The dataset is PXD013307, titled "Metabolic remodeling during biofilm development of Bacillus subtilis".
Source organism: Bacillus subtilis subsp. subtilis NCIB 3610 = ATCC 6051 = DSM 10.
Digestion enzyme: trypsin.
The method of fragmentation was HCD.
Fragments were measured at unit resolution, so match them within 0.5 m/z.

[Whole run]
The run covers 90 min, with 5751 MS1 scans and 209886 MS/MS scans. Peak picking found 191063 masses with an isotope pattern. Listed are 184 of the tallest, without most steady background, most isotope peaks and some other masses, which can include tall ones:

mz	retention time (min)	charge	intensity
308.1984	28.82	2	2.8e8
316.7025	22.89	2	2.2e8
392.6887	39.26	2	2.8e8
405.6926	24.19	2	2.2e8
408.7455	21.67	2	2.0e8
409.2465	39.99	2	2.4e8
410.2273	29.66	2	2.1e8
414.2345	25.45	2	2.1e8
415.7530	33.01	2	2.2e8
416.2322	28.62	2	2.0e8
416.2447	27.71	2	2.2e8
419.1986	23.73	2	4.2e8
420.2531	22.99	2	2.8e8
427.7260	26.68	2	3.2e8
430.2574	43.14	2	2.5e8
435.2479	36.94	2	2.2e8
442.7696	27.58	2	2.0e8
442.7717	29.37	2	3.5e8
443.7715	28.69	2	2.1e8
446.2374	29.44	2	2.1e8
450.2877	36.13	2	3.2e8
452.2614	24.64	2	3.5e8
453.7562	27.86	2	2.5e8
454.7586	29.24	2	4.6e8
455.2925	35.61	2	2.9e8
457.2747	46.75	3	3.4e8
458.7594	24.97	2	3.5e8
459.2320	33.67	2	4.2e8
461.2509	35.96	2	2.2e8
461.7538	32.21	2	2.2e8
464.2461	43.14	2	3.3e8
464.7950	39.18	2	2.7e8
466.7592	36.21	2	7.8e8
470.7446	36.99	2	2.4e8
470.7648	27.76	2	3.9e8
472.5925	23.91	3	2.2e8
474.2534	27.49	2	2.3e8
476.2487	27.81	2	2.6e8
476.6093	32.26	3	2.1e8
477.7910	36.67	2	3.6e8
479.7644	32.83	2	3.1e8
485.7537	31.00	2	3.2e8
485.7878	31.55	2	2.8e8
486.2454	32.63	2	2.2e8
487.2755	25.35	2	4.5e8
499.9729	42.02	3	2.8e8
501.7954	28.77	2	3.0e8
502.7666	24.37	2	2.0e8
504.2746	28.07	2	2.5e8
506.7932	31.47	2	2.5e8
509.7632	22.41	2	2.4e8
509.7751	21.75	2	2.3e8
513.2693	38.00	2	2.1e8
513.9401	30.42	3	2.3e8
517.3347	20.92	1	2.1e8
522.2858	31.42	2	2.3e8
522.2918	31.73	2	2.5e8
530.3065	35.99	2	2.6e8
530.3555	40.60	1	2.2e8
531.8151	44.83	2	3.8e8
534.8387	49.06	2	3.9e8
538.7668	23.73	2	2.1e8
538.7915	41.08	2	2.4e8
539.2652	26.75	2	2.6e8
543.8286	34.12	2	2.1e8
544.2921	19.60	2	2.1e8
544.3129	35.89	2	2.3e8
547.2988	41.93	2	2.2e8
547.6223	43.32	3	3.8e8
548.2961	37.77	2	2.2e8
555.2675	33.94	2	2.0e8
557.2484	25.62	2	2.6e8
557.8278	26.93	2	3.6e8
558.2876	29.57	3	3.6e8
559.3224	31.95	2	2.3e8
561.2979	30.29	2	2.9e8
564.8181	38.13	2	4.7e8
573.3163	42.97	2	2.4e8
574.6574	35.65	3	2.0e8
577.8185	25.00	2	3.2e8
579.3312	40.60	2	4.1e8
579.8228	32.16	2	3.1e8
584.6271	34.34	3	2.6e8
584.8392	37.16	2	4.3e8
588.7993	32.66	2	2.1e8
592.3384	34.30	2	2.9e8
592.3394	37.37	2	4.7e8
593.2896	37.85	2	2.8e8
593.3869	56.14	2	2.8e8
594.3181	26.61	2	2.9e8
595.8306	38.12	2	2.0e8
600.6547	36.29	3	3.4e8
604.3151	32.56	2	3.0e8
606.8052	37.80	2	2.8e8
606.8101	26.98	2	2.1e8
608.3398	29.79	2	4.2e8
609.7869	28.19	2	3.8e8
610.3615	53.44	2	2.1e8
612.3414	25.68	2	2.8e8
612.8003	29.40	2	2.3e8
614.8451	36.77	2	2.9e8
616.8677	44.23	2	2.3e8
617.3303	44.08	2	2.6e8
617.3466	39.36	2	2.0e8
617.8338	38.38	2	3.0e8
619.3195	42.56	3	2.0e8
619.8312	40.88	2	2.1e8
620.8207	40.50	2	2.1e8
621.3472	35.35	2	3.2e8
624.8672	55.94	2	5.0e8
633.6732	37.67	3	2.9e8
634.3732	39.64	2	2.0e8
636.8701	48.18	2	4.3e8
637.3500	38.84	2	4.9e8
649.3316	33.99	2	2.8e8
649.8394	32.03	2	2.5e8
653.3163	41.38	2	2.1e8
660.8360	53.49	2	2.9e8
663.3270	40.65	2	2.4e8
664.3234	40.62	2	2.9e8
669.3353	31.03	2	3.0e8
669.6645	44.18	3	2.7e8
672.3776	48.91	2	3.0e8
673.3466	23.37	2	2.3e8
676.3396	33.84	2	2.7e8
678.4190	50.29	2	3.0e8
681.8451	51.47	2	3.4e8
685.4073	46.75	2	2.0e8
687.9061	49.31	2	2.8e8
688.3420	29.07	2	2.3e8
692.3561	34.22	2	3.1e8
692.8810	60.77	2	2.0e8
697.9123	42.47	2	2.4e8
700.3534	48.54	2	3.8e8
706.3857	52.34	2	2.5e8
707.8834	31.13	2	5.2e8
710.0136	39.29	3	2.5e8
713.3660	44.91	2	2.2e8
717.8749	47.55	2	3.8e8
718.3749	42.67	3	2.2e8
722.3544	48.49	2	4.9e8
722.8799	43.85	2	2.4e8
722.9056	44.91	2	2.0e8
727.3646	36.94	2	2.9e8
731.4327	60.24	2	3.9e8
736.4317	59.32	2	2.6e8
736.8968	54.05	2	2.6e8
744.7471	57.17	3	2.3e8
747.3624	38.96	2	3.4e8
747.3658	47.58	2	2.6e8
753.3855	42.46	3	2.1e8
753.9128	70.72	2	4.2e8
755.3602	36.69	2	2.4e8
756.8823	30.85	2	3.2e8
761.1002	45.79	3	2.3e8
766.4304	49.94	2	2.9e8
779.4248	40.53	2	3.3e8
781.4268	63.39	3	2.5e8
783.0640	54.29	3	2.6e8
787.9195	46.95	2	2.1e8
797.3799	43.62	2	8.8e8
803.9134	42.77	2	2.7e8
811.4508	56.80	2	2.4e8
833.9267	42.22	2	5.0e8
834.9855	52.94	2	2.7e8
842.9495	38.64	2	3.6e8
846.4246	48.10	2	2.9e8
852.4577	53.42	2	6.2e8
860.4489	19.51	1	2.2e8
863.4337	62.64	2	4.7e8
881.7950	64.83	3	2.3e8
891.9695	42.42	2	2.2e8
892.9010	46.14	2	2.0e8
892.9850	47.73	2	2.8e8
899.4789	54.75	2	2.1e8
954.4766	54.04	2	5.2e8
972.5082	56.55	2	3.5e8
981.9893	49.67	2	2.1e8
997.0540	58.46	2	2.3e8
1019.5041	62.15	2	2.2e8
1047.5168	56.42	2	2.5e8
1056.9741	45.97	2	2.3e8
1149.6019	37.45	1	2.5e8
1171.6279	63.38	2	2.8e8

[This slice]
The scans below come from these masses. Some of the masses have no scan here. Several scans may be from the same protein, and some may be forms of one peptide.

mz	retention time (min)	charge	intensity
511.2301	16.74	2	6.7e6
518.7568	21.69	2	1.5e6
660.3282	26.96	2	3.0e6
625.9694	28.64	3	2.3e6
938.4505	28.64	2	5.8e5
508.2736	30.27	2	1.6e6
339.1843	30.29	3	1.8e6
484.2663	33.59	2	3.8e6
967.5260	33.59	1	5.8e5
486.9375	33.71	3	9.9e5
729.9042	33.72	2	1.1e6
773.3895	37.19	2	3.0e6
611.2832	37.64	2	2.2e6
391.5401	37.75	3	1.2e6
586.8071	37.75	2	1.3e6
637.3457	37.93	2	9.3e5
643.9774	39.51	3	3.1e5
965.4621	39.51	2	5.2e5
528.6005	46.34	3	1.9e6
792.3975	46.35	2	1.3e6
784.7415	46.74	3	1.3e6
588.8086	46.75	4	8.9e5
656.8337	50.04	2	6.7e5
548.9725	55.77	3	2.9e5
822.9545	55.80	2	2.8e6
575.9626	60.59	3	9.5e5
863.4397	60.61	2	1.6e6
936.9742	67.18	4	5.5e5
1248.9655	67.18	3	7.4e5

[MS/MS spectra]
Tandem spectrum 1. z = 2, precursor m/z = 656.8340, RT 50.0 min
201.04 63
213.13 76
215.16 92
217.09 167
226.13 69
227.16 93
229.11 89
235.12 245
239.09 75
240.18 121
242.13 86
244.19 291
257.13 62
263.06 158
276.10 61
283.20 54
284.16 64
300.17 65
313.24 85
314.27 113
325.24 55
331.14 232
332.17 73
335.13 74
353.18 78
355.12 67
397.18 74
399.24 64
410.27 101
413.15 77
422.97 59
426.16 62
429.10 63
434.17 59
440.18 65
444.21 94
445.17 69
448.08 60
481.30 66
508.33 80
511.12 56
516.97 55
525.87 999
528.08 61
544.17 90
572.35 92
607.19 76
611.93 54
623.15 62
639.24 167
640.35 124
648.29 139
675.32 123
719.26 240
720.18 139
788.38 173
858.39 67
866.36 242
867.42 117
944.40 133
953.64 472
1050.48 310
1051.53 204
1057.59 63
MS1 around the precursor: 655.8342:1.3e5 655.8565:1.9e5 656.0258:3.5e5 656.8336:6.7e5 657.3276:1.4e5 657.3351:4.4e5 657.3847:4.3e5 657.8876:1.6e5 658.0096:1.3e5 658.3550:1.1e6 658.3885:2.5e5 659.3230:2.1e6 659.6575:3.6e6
Assignments: 244.19: y2 | 331.14: y3 | 444.21: y4 | 572.35: y5 | 719.26: y6 | 866.36: y7 | 953.64: y8 | 1050.48: y9 | 525.87: y9++ | 263.06: b2 | 226.13: y2-H2O | 227.16: y2-NH3 | 426.16: y4-H2O | 429.10: b4-H2O | 235.12: a2 | 720.18: y6 M+1 | 867.42: y7 M+1
Top hit: FDPSFFQISPK [very strong, 99%]

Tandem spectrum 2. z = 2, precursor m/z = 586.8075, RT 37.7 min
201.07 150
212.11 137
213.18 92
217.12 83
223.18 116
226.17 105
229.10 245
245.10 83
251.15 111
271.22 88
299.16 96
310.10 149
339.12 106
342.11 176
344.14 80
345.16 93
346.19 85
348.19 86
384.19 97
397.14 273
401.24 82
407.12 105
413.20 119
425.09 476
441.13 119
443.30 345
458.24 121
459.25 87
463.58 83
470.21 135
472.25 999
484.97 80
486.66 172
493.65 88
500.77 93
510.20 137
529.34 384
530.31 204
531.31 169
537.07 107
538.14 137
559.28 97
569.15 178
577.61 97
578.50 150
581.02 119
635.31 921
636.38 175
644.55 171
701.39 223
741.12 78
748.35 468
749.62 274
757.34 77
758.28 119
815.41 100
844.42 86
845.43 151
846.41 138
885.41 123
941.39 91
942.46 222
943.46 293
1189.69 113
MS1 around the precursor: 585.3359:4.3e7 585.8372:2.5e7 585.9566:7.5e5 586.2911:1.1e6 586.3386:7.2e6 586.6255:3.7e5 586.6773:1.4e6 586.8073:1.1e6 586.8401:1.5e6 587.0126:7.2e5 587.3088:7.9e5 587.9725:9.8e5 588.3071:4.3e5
Assignments: 401.24: y3 | 472.25: y4 | 635.31: y5 | 748.35: y6 | 500.77: y8++ | 529.34: y9++ | 425.09: b4 | 538.14: b5 | 384.19: y3-NH3 | 407.12: b4-H2O | 397.14: a4 | 510.20: a5 | 443.30: y7++ or b8++ | 885.41: y7 or b8 | 577.61: precursor-H2O++ | 636.38: y5 M+1
Top hit: DGDHIYALLR [very strong, 99%]

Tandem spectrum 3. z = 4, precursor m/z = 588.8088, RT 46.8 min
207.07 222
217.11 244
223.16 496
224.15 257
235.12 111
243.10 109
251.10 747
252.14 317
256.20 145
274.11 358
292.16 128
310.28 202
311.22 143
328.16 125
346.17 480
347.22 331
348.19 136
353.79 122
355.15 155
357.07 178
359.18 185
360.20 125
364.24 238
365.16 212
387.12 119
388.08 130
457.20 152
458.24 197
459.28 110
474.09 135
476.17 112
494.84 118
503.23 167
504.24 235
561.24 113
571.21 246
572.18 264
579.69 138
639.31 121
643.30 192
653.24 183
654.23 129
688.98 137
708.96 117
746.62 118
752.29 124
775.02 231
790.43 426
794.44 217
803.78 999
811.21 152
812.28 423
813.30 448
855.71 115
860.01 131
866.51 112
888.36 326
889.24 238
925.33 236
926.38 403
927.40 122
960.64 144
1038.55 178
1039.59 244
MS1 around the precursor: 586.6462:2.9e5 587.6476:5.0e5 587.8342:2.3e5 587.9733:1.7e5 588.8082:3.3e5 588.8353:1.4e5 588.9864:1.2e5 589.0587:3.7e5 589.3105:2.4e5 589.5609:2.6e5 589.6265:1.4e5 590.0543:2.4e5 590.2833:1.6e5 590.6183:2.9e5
Assignments: 1038.55: y8 | 746.62: y12++ | 775.02: y13++ | 803.78: y14++ | 860.01: y15++ | 256.20: b3 | 888.36: y16++ or b18++
Top hit: AALSSFGLGGTNTHAIFEQFKR [strong, 90%]

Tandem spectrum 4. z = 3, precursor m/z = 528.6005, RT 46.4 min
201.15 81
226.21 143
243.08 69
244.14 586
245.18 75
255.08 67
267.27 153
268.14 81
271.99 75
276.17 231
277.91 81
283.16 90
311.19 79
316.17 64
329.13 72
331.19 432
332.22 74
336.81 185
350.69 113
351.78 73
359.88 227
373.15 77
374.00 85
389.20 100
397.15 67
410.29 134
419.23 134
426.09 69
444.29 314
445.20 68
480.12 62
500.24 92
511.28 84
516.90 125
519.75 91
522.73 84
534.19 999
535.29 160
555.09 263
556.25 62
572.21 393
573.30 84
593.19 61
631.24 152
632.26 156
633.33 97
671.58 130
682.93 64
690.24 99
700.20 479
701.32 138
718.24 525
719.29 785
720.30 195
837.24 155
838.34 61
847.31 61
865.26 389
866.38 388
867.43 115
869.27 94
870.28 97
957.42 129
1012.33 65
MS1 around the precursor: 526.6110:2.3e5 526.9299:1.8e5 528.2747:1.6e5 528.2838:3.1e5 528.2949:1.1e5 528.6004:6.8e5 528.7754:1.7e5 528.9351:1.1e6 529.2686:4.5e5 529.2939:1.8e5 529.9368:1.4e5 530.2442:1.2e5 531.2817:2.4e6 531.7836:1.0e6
Against scan 1, the neutral mass is about 271.13 Da heavier. Recurring here: that scan's y2, y3, y4 and y5. Moved by the same mass: that scan's b2 to 534.19 (b4 here).
Assignments: 244.14: y2 | 331.19: y3 | 444.29: y4 | 572.21: y5 | 271.99: b2 | 419.23: b3 | 534.19: b4 | 631.24: b5 | 316.17: b5++ | 718.24: b6 | 359.88: b6++ | 865.26: b7 | 1012.33: b8 | 516.90: y9-H2O++ | 255.08: b2-NH3 | 350.69: b6-H2O++ | 847.31: b7-H2O | 719.29: b12++ or y6 | 522.73: precursor-H2O+++ | 445.20: y4 M+1 | 535.29: b4 M+1 | 573.30: y5 M+1
Top hit: DRFDPSFFQISPK [very strong, 99%]

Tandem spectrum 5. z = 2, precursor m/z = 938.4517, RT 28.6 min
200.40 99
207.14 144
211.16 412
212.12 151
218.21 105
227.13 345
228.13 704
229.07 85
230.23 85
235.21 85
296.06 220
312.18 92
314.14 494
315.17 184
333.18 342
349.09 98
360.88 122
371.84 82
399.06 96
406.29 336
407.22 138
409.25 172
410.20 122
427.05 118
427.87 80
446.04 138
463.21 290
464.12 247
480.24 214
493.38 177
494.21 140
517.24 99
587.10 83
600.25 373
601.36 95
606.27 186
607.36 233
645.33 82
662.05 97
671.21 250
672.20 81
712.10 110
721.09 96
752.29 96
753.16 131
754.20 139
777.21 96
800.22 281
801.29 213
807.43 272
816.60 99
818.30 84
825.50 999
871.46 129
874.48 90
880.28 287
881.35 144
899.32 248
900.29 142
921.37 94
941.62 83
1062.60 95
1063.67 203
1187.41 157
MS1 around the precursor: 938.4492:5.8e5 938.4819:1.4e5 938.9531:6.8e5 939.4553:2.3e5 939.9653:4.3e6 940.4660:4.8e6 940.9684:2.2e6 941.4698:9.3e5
Assignments: 406.29: y4 | 463.21: y5 | 600.25: y6 | 671.21: y7 | 800.22: y8 | 899.32: y9 | 1062.60: y10 | 228.13: b2 | 211.16: b2-NH3 | 1187.41: b10-H2O | 601.36: y6 M+1 | 672.20: y7 M+1 | 900.29: y9 M+1
Top hit: VQPESIC[+57.0215]YVEAHGTGTK [very strong, 99%]

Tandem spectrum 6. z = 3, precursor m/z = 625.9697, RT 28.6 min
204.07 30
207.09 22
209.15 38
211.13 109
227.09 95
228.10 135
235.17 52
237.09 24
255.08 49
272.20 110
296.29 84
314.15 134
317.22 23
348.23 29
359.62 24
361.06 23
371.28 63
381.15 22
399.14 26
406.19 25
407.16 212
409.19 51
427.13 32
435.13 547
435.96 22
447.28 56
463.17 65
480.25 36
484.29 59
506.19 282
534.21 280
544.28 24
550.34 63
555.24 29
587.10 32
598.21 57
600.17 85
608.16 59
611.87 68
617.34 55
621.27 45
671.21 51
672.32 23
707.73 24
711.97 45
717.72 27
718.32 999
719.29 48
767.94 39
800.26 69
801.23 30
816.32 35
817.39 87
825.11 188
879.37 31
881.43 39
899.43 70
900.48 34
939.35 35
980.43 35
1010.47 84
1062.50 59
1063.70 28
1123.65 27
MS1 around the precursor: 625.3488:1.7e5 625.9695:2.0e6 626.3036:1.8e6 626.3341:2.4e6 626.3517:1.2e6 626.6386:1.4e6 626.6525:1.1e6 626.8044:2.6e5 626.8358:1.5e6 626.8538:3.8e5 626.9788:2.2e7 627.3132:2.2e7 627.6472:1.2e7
The same neutral mass as scan 5, at another charge and at about the same time. Recurring here: scan 5's b2, y4, y5, y6, y7, y8, y9 and y10.
Assignments: 406.19: y4 | 463.17: y5 | 600.17: y6 | 671.21: y7 | 800.26: y8 | 899.43: y9 | 1062.50: y10 | 611.87: y11++ | 711.97: y13++ | 825.11: y15++ | 228.10: b2 | 881.43: y9-H2O | 211.13: b2-NH3 | 672.32: y7 M+1 | 801.23: y8 M+1 | 900.48: y9 M+1
Top hit: VQPESIC[+57.0215]YVEAHGTGTK [very strong, 99%]

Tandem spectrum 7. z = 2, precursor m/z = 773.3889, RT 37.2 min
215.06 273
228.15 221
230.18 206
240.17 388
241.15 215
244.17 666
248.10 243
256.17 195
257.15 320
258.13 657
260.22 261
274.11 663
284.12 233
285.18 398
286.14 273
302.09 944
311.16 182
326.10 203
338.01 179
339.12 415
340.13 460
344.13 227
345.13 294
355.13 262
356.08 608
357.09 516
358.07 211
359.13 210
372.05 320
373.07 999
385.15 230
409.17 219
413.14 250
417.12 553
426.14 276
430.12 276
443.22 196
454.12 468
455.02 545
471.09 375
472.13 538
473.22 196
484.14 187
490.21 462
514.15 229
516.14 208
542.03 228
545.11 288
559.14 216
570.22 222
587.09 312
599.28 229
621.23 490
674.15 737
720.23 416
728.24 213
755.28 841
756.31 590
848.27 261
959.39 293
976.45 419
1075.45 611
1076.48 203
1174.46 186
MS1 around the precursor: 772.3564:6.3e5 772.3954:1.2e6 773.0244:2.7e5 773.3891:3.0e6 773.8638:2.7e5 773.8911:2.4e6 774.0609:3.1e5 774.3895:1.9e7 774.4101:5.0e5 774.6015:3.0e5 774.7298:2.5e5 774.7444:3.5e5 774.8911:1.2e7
Assignments: 248.10: y2 | 490.21: y4 | 621.23: y5 | 720.23: y6 | 848.27: y7 | 976.45: y8 | 1075.45: y9 | 1174.46: y10 | 257.15: b3 | 372.05: b4 | 471.09: b5 | 570.22: b6 | 959.39: y8-NH3 | 355.13: b4-NH3 | 454.12: b5-NH3 | 344.13: a4 | 443.22: a5 | 1076.48: y9 M+1
Top hit: GQADVVQQVMNQTK [very strong, 99%]

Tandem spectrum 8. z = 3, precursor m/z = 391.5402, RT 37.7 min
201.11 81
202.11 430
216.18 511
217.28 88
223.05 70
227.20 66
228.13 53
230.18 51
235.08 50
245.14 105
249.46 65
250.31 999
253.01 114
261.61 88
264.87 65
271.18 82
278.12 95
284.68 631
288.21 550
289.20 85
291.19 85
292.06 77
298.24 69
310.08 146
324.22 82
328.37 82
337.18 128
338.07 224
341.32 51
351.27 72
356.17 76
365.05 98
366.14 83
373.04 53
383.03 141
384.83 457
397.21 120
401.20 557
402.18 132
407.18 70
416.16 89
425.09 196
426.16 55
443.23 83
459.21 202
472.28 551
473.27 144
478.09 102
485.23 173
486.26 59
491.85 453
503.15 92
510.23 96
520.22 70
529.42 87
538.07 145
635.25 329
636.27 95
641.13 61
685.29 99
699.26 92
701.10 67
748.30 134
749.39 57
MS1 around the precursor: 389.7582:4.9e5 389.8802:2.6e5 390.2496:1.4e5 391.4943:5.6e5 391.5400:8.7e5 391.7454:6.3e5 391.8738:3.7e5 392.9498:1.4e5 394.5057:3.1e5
The same neutral mass as scan 2, at another charge and at about the same time. Shared peaks include that scan's b4, b5, y3, y4, y5, y6 and y9++.
Assignments: 288.21: y2 | 401.20: y3 | 472.28: y4 | 635.25: y5 | 748.30: y6 | 529.42: y9++ | 425.09: b4 | 538.07: b5 | 701.10: b6 | 351.27: b6++ | 443.23: y7++ or b8++ | 402.18: y3 M+1 | 426.16: b4 M+1 | 473.27: y4 M+1 | 636.27: y5 M+1 | 749.39: y6 M+1
Top hit: DGDHIYALLR [very strong, 99%]

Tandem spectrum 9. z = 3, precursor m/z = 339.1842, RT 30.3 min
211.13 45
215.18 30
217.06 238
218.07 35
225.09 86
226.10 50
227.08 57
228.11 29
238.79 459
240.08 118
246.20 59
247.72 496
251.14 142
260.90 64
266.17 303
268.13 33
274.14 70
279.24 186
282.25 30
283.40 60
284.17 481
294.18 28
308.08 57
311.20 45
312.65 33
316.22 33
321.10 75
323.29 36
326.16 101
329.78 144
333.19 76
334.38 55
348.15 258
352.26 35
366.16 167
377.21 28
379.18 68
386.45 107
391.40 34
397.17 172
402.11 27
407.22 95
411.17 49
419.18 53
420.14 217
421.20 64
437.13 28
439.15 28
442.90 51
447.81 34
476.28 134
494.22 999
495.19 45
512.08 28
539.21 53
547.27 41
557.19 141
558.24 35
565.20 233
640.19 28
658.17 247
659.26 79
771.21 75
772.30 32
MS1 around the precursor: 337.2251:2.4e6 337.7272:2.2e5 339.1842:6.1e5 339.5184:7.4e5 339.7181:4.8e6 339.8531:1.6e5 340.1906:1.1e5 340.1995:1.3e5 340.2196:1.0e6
Assignments: 420.14: y3 | 557.19: y4 | 279.24: y4++ | 658.17: y5 | 329.78: y5++ | 771.21: y6 | 386.45: y6++ | 217.06: a2 | 421.20: y3 M+1 | 558.24: y4 M+1 | 659.26: y5 M+1 | 772.30: y6 M+1
Top hit: MLLTHSWK [very strong, 99%]

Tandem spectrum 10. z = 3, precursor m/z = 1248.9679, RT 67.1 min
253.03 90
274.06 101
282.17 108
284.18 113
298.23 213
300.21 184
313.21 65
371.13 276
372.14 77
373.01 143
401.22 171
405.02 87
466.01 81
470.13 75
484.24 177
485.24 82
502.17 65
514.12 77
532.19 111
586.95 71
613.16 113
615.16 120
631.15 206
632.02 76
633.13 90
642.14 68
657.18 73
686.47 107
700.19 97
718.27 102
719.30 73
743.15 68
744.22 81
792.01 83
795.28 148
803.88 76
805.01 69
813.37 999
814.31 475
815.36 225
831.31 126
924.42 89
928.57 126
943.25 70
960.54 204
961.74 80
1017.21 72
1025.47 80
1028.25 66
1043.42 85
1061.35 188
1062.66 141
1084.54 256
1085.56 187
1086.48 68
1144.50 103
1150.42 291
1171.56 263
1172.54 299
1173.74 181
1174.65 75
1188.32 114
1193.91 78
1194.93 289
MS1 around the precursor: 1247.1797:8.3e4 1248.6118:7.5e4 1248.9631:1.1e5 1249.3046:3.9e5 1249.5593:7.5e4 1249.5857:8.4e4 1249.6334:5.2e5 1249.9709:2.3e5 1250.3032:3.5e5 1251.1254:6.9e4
Assignments: 284.18: y2 | 371.13: y3 | 484.24: y4 | 615.16: y5 | 813.37: y7 | 1084.54: y10 | 1171.56: y11 | 792.01: y15++ | 928.57: y17++ | 298.23: b3 | 1188.32: b22++ | 372.14: y3 M+1 | 814.31: y7 M+1 | 1085.56: y10 M+1
Top hit: ALLPSDTTESLETPDGYVSWVLAQSGTIPTMISHK [strong, 90%]

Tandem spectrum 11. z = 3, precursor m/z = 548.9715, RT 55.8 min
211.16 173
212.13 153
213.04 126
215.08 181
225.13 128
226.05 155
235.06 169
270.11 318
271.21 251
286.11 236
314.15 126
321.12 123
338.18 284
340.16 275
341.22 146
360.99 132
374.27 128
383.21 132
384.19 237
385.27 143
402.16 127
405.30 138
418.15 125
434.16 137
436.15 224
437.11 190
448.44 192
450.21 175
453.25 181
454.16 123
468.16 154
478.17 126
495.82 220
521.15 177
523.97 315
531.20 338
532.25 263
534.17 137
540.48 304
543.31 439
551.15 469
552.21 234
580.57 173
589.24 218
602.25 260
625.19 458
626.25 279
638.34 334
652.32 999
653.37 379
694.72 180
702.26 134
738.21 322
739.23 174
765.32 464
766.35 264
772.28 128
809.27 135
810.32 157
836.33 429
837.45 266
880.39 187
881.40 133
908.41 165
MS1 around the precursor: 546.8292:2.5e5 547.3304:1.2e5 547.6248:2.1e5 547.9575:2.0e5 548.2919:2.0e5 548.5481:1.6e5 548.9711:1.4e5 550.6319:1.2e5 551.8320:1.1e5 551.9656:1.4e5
Assignments: 338.18: y2 | 551.15: y4 | 652.32: y5 | 765.32: y6 | 836.33: y7 | 286.11: b3 | 625.19: b6 | 809.27: b8 | 405.30: b8++ | 880.39: b9 | 534.17: y4-NH3 | 478.17: b5-H2O | 383.21: b4 or y6++ | 738.21: b7 or y13++ | 653.37: y5 M+1 | 837.45: y7 M+1 | 881.40: b9 M+1
Top hit: LGDPIELAALTNVYR [very strong, 99%]

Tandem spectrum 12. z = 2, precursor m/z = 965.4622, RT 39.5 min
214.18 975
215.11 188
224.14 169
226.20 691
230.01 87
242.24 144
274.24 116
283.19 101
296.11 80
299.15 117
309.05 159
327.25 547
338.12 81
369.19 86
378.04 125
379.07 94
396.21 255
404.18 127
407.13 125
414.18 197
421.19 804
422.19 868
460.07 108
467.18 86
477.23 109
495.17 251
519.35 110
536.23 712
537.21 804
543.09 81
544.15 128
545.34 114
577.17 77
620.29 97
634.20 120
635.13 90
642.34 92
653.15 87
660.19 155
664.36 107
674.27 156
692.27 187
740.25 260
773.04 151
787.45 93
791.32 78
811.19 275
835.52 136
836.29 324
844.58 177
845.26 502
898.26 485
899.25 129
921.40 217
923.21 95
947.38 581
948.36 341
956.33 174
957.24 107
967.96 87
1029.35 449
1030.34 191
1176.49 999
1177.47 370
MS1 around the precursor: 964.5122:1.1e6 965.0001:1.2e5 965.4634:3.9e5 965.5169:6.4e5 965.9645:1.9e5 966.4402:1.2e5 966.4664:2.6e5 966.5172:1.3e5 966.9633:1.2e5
Assignments: 338.12: y2 | 653.15: y5 | 740.25: y6 | 811.19: y7 | 898.26: y8 | 1029.35: y9 | 1176.49: y10 | 845.26: y15++ | 242.24: b2 | 467.18: b4 | 407.13: y3-H2O | 224.14: b2-H2O | 214.18: a2 | 956.33: precursor-H2O++ | 899.25: y8 M+1 | 1030.34: y9 M+1 | 1177.47: y10 M+1
Top hit: QIPQTSVFMSASNNSYR [very strong, 98%]

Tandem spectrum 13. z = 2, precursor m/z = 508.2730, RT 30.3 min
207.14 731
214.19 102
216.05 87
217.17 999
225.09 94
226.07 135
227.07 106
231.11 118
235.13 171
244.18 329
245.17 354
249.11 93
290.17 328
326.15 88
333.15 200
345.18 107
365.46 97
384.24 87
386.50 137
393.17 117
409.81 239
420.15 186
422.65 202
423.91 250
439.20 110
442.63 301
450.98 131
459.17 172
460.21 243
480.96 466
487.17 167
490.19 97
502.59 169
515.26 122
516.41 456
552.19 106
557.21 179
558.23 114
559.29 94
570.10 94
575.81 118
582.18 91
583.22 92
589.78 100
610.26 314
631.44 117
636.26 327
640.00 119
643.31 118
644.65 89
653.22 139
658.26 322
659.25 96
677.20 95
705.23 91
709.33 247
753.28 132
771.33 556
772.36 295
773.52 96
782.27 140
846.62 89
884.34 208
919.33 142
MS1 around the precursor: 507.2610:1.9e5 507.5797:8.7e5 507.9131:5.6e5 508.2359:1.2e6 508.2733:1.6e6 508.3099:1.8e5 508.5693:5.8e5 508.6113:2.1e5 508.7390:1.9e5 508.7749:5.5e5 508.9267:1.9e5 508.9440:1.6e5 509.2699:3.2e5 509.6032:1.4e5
The same neutral mass as scan 9, at another charge and at about the same time. Shared peaks include that scan's y3, y4, y5 and y6.
Assignments: 333.15: y2 | 420.15: y3 | 557.21: y4 | 658.26: y5 | 771.33: y6 | 884.34: y7 | 442.63: y7++ | 245.17: b2 | 459.17: b4 | 217.17: a2 | 659.25: y5 M+1 | 772.36: y6 M+1
Top hit: MLLTHSWK [very strong, 99%]

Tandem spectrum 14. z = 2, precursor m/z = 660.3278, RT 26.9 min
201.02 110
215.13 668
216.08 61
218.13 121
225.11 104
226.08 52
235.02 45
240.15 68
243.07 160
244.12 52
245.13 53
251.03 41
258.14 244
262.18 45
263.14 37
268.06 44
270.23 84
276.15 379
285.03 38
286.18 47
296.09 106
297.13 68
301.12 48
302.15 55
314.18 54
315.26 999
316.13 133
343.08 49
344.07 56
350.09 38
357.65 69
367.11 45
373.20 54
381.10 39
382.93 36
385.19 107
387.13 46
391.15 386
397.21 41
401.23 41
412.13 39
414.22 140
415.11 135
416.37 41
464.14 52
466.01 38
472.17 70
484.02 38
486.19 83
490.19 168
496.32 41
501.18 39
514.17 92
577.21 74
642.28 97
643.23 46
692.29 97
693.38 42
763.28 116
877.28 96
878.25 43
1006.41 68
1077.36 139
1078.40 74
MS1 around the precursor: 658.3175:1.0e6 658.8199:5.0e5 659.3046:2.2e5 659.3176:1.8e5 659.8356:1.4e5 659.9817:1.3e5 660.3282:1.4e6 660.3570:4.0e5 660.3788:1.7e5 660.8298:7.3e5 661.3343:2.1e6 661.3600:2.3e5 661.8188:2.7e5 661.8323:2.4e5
Assignments: 218.13: y2 | 315.26: y3 | 414.22: y4 | 577.21: y5 | 692.29: y6 | 763.28: y7 | 877.28: y8 | 1006.41: y9 | 1077.36: y10 | 243.07: b2 | 314.18: b3 | 201.02: y2-NH3 | 397.21: y4-NH3 | 225.11: b2-H2O | 296.09: b3-H2O | 215.13: a2 | 286.18: a3 | 693.38: y6 M+1 | 878.25: y8 M+1 | 1078.40: y10 M+1
Top hit: EIAENADYVPAK [very strong, 99%]

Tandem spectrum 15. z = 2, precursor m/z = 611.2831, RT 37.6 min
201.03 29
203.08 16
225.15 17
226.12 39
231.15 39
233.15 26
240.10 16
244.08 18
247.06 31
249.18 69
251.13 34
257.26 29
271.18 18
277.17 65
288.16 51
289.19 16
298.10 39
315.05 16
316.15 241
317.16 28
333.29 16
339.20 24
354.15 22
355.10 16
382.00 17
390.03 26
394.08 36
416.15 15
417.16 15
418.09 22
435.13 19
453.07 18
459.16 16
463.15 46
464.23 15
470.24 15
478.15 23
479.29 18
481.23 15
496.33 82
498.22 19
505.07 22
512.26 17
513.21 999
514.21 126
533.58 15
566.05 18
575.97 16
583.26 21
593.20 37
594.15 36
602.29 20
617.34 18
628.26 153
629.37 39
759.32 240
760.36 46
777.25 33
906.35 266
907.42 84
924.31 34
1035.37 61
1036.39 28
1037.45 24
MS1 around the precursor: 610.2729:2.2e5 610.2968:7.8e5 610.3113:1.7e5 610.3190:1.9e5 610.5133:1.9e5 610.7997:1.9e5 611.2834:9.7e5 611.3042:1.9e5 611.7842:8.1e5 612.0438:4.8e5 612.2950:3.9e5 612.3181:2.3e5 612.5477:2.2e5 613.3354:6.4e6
Assignments: 288.16: y2 | 416.15: y3 | 513.21: y4 | 628.26: y5 | 759.32: y6 | 906.35: y7 | 1035.37: y8 | 316.15: b3 | 463.15: b4 | 594.15: b5 | 496.33: y4-NH3 | 298.10: b3-H2O | 602.29: precursor-H2O++ | 464.23: b4 M+1 | 514.21: y4 M+1 | 629.37: y5 M+1 | 760.36: y6 M+1 | 907.42: y7 M+1 | 1036.39: y8 M+1
Top hit: DAEFMDPQLR [very strong, 99%]

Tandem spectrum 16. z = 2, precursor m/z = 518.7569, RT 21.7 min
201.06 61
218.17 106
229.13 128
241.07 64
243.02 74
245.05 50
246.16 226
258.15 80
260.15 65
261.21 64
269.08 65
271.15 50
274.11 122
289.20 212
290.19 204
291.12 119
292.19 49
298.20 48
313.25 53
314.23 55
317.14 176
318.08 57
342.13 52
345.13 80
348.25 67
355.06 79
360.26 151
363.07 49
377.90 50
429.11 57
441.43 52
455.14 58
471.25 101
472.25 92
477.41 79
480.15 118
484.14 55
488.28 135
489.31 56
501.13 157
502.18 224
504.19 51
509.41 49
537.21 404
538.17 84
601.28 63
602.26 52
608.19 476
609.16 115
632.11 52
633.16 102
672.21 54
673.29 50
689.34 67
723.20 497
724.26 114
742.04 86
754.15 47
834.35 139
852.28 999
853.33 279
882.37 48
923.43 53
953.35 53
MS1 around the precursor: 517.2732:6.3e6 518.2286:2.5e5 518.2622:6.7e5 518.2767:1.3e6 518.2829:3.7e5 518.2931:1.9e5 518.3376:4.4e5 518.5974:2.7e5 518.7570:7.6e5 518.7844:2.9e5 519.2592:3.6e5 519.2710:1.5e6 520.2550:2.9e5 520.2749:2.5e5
Assignments: 246.16: y2 | 317.14: y3 | 480.15: y4 | 537.21: y5 | 269.08: y5++ | 608.19: y6 | 723.20: y7 | 852.28: y8 | 429.11: b4 | 229.13: y2-NH3 | 834.35: a9 or y8-H2O | 538.17: y5 M+1 | 609.16: y6 M+1 | 724.26: y7 M+1 | 853.33: y8 M+1
Top hit: AIEDAGYAAR [very strong, 99%]

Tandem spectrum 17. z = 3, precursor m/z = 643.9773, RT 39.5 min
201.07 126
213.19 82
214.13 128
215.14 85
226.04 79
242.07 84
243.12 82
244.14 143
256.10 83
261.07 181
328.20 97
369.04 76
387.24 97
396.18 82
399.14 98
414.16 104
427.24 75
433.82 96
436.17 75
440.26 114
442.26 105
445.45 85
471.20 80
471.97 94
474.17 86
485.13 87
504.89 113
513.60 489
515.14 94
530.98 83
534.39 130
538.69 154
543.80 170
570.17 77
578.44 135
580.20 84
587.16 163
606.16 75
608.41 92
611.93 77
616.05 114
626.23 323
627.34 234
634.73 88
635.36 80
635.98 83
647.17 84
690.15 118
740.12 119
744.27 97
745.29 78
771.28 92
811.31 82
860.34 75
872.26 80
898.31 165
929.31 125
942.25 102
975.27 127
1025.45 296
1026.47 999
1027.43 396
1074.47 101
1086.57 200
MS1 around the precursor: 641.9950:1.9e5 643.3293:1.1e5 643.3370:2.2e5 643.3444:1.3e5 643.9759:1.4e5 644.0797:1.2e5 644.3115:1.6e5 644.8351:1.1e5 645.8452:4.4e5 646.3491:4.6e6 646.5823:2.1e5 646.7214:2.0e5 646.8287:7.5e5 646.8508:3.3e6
Same neutral mass as scan 12, at another charge and at about the same time. Shared peaks include scan 12's b2, y7 and y8.
Assignments: 811.31: y7 | 898.31: y8 | 515.14: y9++ | 242.07: b2 | 635.36: y5-H2O | 214.13: a2
Top hit: QIPQTSVFMSASNNSYR [strong, 90%]

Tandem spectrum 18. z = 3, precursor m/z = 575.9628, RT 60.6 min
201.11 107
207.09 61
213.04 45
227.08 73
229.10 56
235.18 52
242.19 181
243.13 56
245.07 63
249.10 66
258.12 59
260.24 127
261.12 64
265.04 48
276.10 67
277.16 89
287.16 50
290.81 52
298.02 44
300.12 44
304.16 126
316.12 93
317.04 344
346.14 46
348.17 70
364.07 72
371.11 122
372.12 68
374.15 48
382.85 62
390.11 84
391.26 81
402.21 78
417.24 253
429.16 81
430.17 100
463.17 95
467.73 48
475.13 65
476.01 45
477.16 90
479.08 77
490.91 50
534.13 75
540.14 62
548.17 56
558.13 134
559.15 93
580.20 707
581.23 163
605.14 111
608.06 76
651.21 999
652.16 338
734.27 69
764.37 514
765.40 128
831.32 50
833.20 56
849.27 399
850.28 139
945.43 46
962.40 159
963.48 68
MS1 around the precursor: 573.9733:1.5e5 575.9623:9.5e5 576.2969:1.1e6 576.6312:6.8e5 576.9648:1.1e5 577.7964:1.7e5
Assignments: 304.16: y2 | 417.24: y3 | 580.20: y4 | 651.21: y5 | 764.37: y6 | 242.19: b2 | 371.11: b3 | 534.13: b4 | 605.14: b5 | 734.27: b6 | 849.27: b7 | 962.40: b8 | 430.17: y7-H2O++ | 831.32: b7-H2O | 581.23: y4 M+1 | 652.16: y5 M+1 | 765.40: y6 M+1 | 850.28: b7 M+1 | 963.48: b8 M+1
Top hit: LQEYAEDILAYLER [very strong, 99%]

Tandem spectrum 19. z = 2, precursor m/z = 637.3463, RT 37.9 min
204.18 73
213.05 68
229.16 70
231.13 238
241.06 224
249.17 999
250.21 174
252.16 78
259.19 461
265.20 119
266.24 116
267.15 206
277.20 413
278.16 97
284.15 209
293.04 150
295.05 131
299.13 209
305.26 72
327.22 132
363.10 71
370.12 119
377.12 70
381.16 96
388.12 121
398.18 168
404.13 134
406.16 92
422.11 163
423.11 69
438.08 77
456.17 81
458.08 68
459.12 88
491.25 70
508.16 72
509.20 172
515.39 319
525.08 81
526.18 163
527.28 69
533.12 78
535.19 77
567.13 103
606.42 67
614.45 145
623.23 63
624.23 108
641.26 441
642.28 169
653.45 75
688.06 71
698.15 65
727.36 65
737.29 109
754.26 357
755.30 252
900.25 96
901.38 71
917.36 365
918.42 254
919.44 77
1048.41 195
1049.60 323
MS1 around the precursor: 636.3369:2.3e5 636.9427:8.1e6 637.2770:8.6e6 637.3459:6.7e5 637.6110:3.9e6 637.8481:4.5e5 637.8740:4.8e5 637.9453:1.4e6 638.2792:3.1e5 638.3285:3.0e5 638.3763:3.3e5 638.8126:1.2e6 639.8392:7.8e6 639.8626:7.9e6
Assignments: 305.26: y3 | 515.39: y5 | 614.45: y6 | 727.36: y7 | 229.16: b2
Top hit: IDGTC[+57.0215]IVPISAK [weak, 60%]

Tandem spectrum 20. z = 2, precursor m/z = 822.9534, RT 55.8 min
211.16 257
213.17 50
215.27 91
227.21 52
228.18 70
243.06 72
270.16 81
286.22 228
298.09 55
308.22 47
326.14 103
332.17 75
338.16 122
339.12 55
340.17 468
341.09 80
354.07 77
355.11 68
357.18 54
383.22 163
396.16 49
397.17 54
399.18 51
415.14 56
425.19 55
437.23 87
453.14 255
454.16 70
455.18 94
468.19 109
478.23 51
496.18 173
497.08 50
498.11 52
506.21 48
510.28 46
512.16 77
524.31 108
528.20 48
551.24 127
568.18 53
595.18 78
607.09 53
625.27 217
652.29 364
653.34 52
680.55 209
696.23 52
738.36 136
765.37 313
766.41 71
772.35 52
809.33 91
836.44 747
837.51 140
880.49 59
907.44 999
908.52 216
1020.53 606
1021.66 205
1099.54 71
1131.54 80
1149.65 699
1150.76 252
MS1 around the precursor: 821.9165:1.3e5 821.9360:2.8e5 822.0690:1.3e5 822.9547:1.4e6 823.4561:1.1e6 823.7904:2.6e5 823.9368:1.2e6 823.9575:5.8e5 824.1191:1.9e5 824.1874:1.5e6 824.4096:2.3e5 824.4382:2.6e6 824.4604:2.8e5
Same neutral mass as scan 11, at another charge and at about the same time. Recurring here: scan 11's b6, b8, b9, y2, y4, y5, y6 and y7.
Assignments: 338.16: y2 | 437.23: y3 | 551.24: y4 | 652.29: y5 | 765.37: y6 | 836.44: y7 | 907.44: y8 | 1020.53: y9 | 1149.65: y10 | 680.55: y12++ | 286.22: b3 | 383.22: b4 | 496.18: b5 | 625.27: b6 | 738.36: b7 | 809.33: b8 | 880.49: b9 | 1131.54: y10-H2O | 478.23: b5-H2O | 468.19: a5 | 497.08: b5 M+1 | 653.34: y5 M+1 | 837.51: y7 M+1 | 908.52: y8 M+1 | 1021.66: y9 M+1 | 1150.76: y10 M+1
Top hit: LGDPIELAALTNVYR [very strong, 99%]

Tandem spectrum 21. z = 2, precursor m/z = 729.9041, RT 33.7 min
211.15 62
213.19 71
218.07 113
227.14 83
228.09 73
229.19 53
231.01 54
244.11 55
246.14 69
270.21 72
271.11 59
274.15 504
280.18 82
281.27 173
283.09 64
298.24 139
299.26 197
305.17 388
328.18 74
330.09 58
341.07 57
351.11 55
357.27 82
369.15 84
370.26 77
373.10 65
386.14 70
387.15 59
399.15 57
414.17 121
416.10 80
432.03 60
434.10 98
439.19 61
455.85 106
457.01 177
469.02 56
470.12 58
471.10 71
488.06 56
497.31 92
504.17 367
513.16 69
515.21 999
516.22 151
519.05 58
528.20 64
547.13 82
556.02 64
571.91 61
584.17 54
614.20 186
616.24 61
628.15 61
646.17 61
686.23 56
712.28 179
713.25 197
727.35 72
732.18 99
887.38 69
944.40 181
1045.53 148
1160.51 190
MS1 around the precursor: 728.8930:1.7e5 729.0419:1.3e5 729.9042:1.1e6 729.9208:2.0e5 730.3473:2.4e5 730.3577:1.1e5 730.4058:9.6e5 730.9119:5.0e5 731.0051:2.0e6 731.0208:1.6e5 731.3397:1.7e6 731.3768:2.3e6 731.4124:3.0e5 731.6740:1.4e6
Assignments: 218.07: y2 | 305.17: y3 | 515.21: y5 | 614.20: y6 | 727.35: y7 | 887.38: y8 | 1045.53: y10 | 1160.51: y11 | 299.26: b3 | 414.17: b4 | 471.10: b5 | 732.18: b7 | 944.40: b9 | 497.31: y5-H2O | 386.14: a4 | 516.22: y5 M+1
Top hit: GKIDGTC[+57.0215]IVPISAK [very strong, 99%]

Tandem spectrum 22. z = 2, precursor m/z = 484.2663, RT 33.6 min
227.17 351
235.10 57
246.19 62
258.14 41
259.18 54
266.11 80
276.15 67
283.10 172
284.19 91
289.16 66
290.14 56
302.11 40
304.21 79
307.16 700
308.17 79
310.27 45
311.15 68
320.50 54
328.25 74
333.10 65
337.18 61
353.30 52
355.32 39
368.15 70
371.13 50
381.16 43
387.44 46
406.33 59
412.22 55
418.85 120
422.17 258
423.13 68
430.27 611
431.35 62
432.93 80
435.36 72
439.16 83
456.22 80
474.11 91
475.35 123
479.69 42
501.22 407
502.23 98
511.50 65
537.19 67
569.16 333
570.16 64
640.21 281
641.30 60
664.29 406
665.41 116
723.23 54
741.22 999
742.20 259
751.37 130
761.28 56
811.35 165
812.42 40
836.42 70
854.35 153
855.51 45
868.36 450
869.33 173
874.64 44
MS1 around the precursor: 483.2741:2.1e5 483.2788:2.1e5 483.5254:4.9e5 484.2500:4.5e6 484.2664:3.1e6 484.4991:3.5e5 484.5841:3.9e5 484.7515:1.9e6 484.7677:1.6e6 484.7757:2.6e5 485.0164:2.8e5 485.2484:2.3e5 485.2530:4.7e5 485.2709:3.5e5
Assignments: 246.19: y2 | 333.10: y3 | 430.27: y4 | 501.22: y5 | 664.29: y6 | 811.35: y7 | 868.36: y8 | 304.21: b3 | 412.22: y4-H2O | 276.15: a3 | 439.16: a4 | 475.35: precursor-H2O++ | 431.35: y4 M+1 | 502.23: y5 M+1 | 665.41: y6 M+1 | 812.42: y7 M+1 | 869.33: y8 M+1
Top hit: VGFYAPSVK [very strong, 99%]

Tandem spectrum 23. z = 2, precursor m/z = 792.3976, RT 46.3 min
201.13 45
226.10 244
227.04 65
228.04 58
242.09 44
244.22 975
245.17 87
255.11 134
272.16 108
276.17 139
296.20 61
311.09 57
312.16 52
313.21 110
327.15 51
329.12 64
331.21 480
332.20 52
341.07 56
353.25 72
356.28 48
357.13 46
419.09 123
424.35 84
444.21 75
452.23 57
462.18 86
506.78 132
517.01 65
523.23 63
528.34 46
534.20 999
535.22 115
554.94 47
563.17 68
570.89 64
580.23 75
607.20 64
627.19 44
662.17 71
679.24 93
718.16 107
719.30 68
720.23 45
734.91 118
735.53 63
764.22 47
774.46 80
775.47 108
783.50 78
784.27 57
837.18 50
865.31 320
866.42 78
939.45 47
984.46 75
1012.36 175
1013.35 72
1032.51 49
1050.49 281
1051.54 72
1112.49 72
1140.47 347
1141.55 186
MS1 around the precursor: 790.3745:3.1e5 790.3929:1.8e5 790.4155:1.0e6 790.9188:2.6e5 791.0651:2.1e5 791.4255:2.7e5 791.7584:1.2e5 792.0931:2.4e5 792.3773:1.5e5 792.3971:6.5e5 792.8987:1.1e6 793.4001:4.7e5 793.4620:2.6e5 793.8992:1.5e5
The same neutral mass as scan 4, at another charge and at about the same time. The peaks in common include that scan's b3, b4, b6, b7, b8, y2, y3 and y4.
Assignments: 244.22: y2 | 331.21: y3 | 444.21: y4 | 1050.49: y9 | 734.91: y12++ | 272.16: b2 | 419.09: b3 | 534.20: b4 | 718.16: b6 | 865.31: b7 | 1012.36: b8 | 506.78: b8++ | 1140.47: b9 | 226.10: y2-H2O | 313.21: y3-H2O | 1032.51: y9-H2O | 255.11: b2-NH3 | 1112.49: a9 | 783.50: precursor-H2O++ | 535.22: b4 M+1 | 1013.35: b8 M+1 | 1051.54: y9 M+1 | 1141.55: b9 M+1
Top hit: DRFDPSFFQISPK [very strong, 99%]

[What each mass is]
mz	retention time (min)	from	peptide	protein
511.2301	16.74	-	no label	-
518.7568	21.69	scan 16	AIEDAGYAAR	pksJ
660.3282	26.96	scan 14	EIAENADYVPAK	pksJ
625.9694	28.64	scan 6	VQPESIC[+57.0215]YVEAHGTGTK	pksJ
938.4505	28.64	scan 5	VQPESIC[+57.0215]YVEAHGTGTK	pksJ
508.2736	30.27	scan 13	MLLTHSWK	pksJ
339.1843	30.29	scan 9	MLLTHSWK	pksJ
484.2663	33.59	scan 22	VGFYAPSVK	pksJ
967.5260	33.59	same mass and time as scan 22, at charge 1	VGFYAPSVK	pksJ
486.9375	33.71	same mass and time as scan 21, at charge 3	GKIDGTC[+57.0215]IVPISAK	pksJ
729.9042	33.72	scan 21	GKIDGTC[+57.0215]IVPISAK	pksJ
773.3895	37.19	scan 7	GQADVVQQVMNQTK	pksJ
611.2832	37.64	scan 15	DAEFMDPQLR	pksJ
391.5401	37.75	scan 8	DGDHIYALLR	pksJ
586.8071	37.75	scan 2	DGDHIYALLR	pksJ
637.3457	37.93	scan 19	IDGTC[+57.0215]IVPISAK (uncertain)	pksJ, if the peptide is right
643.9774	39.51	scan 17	QIPQTSVFMSASNNSYR	pksJ
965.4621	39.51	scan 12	QIPQTSVFMSASNNSYR	pksJ
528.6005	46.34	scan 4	DRFDPSFFQISPK	pksJ
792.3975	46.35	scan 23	DRFDPSFFQISPK	pksJ
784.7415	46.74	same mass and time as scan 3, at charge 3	AALSSFGLGGTNTHAIFEQFKR	pksJ
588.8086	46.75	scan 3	AALSSFGLGGTNTHAIFEQFKR	pksJ
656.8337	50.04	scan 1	FDPSFFQISPK	pksJ
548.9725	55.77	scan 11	LGDPIELAALTNVYR	pksJ
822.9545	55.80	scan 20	LGDPIELAALTNVYR	pksJ
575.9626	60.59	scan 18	LQEYAEDILAYLER	pksJ
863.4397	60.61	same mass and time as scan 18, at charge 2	LQEYAEDILAYLER	pksJ
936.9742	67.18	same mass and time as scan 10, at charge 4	ALLPSDTTESLETPDGYVSWVLAQSGTIPTMISHK	pksJ
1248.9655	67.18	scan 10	ALLPSDTTESLETPDGYVSWVLAQSGTIPTMISHK	pksJ

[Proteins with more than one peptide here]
- Scans 1, 2, 3, 4, 5, 6, 7, 8, 9, 10, 11, 12, 13, 14, 15, 16, 17, 18, 20, 21, 22 and 23: 16 peptides of Polyketide synthase PksJ (pksJ, P40806). These scans cover residues 1808-1819, 1826-1918, 2013-2022, 2034-2088, 2168-2189, 2194-2207 and 2212-2225 of its 5043 residues. Scan 19 may belong here too.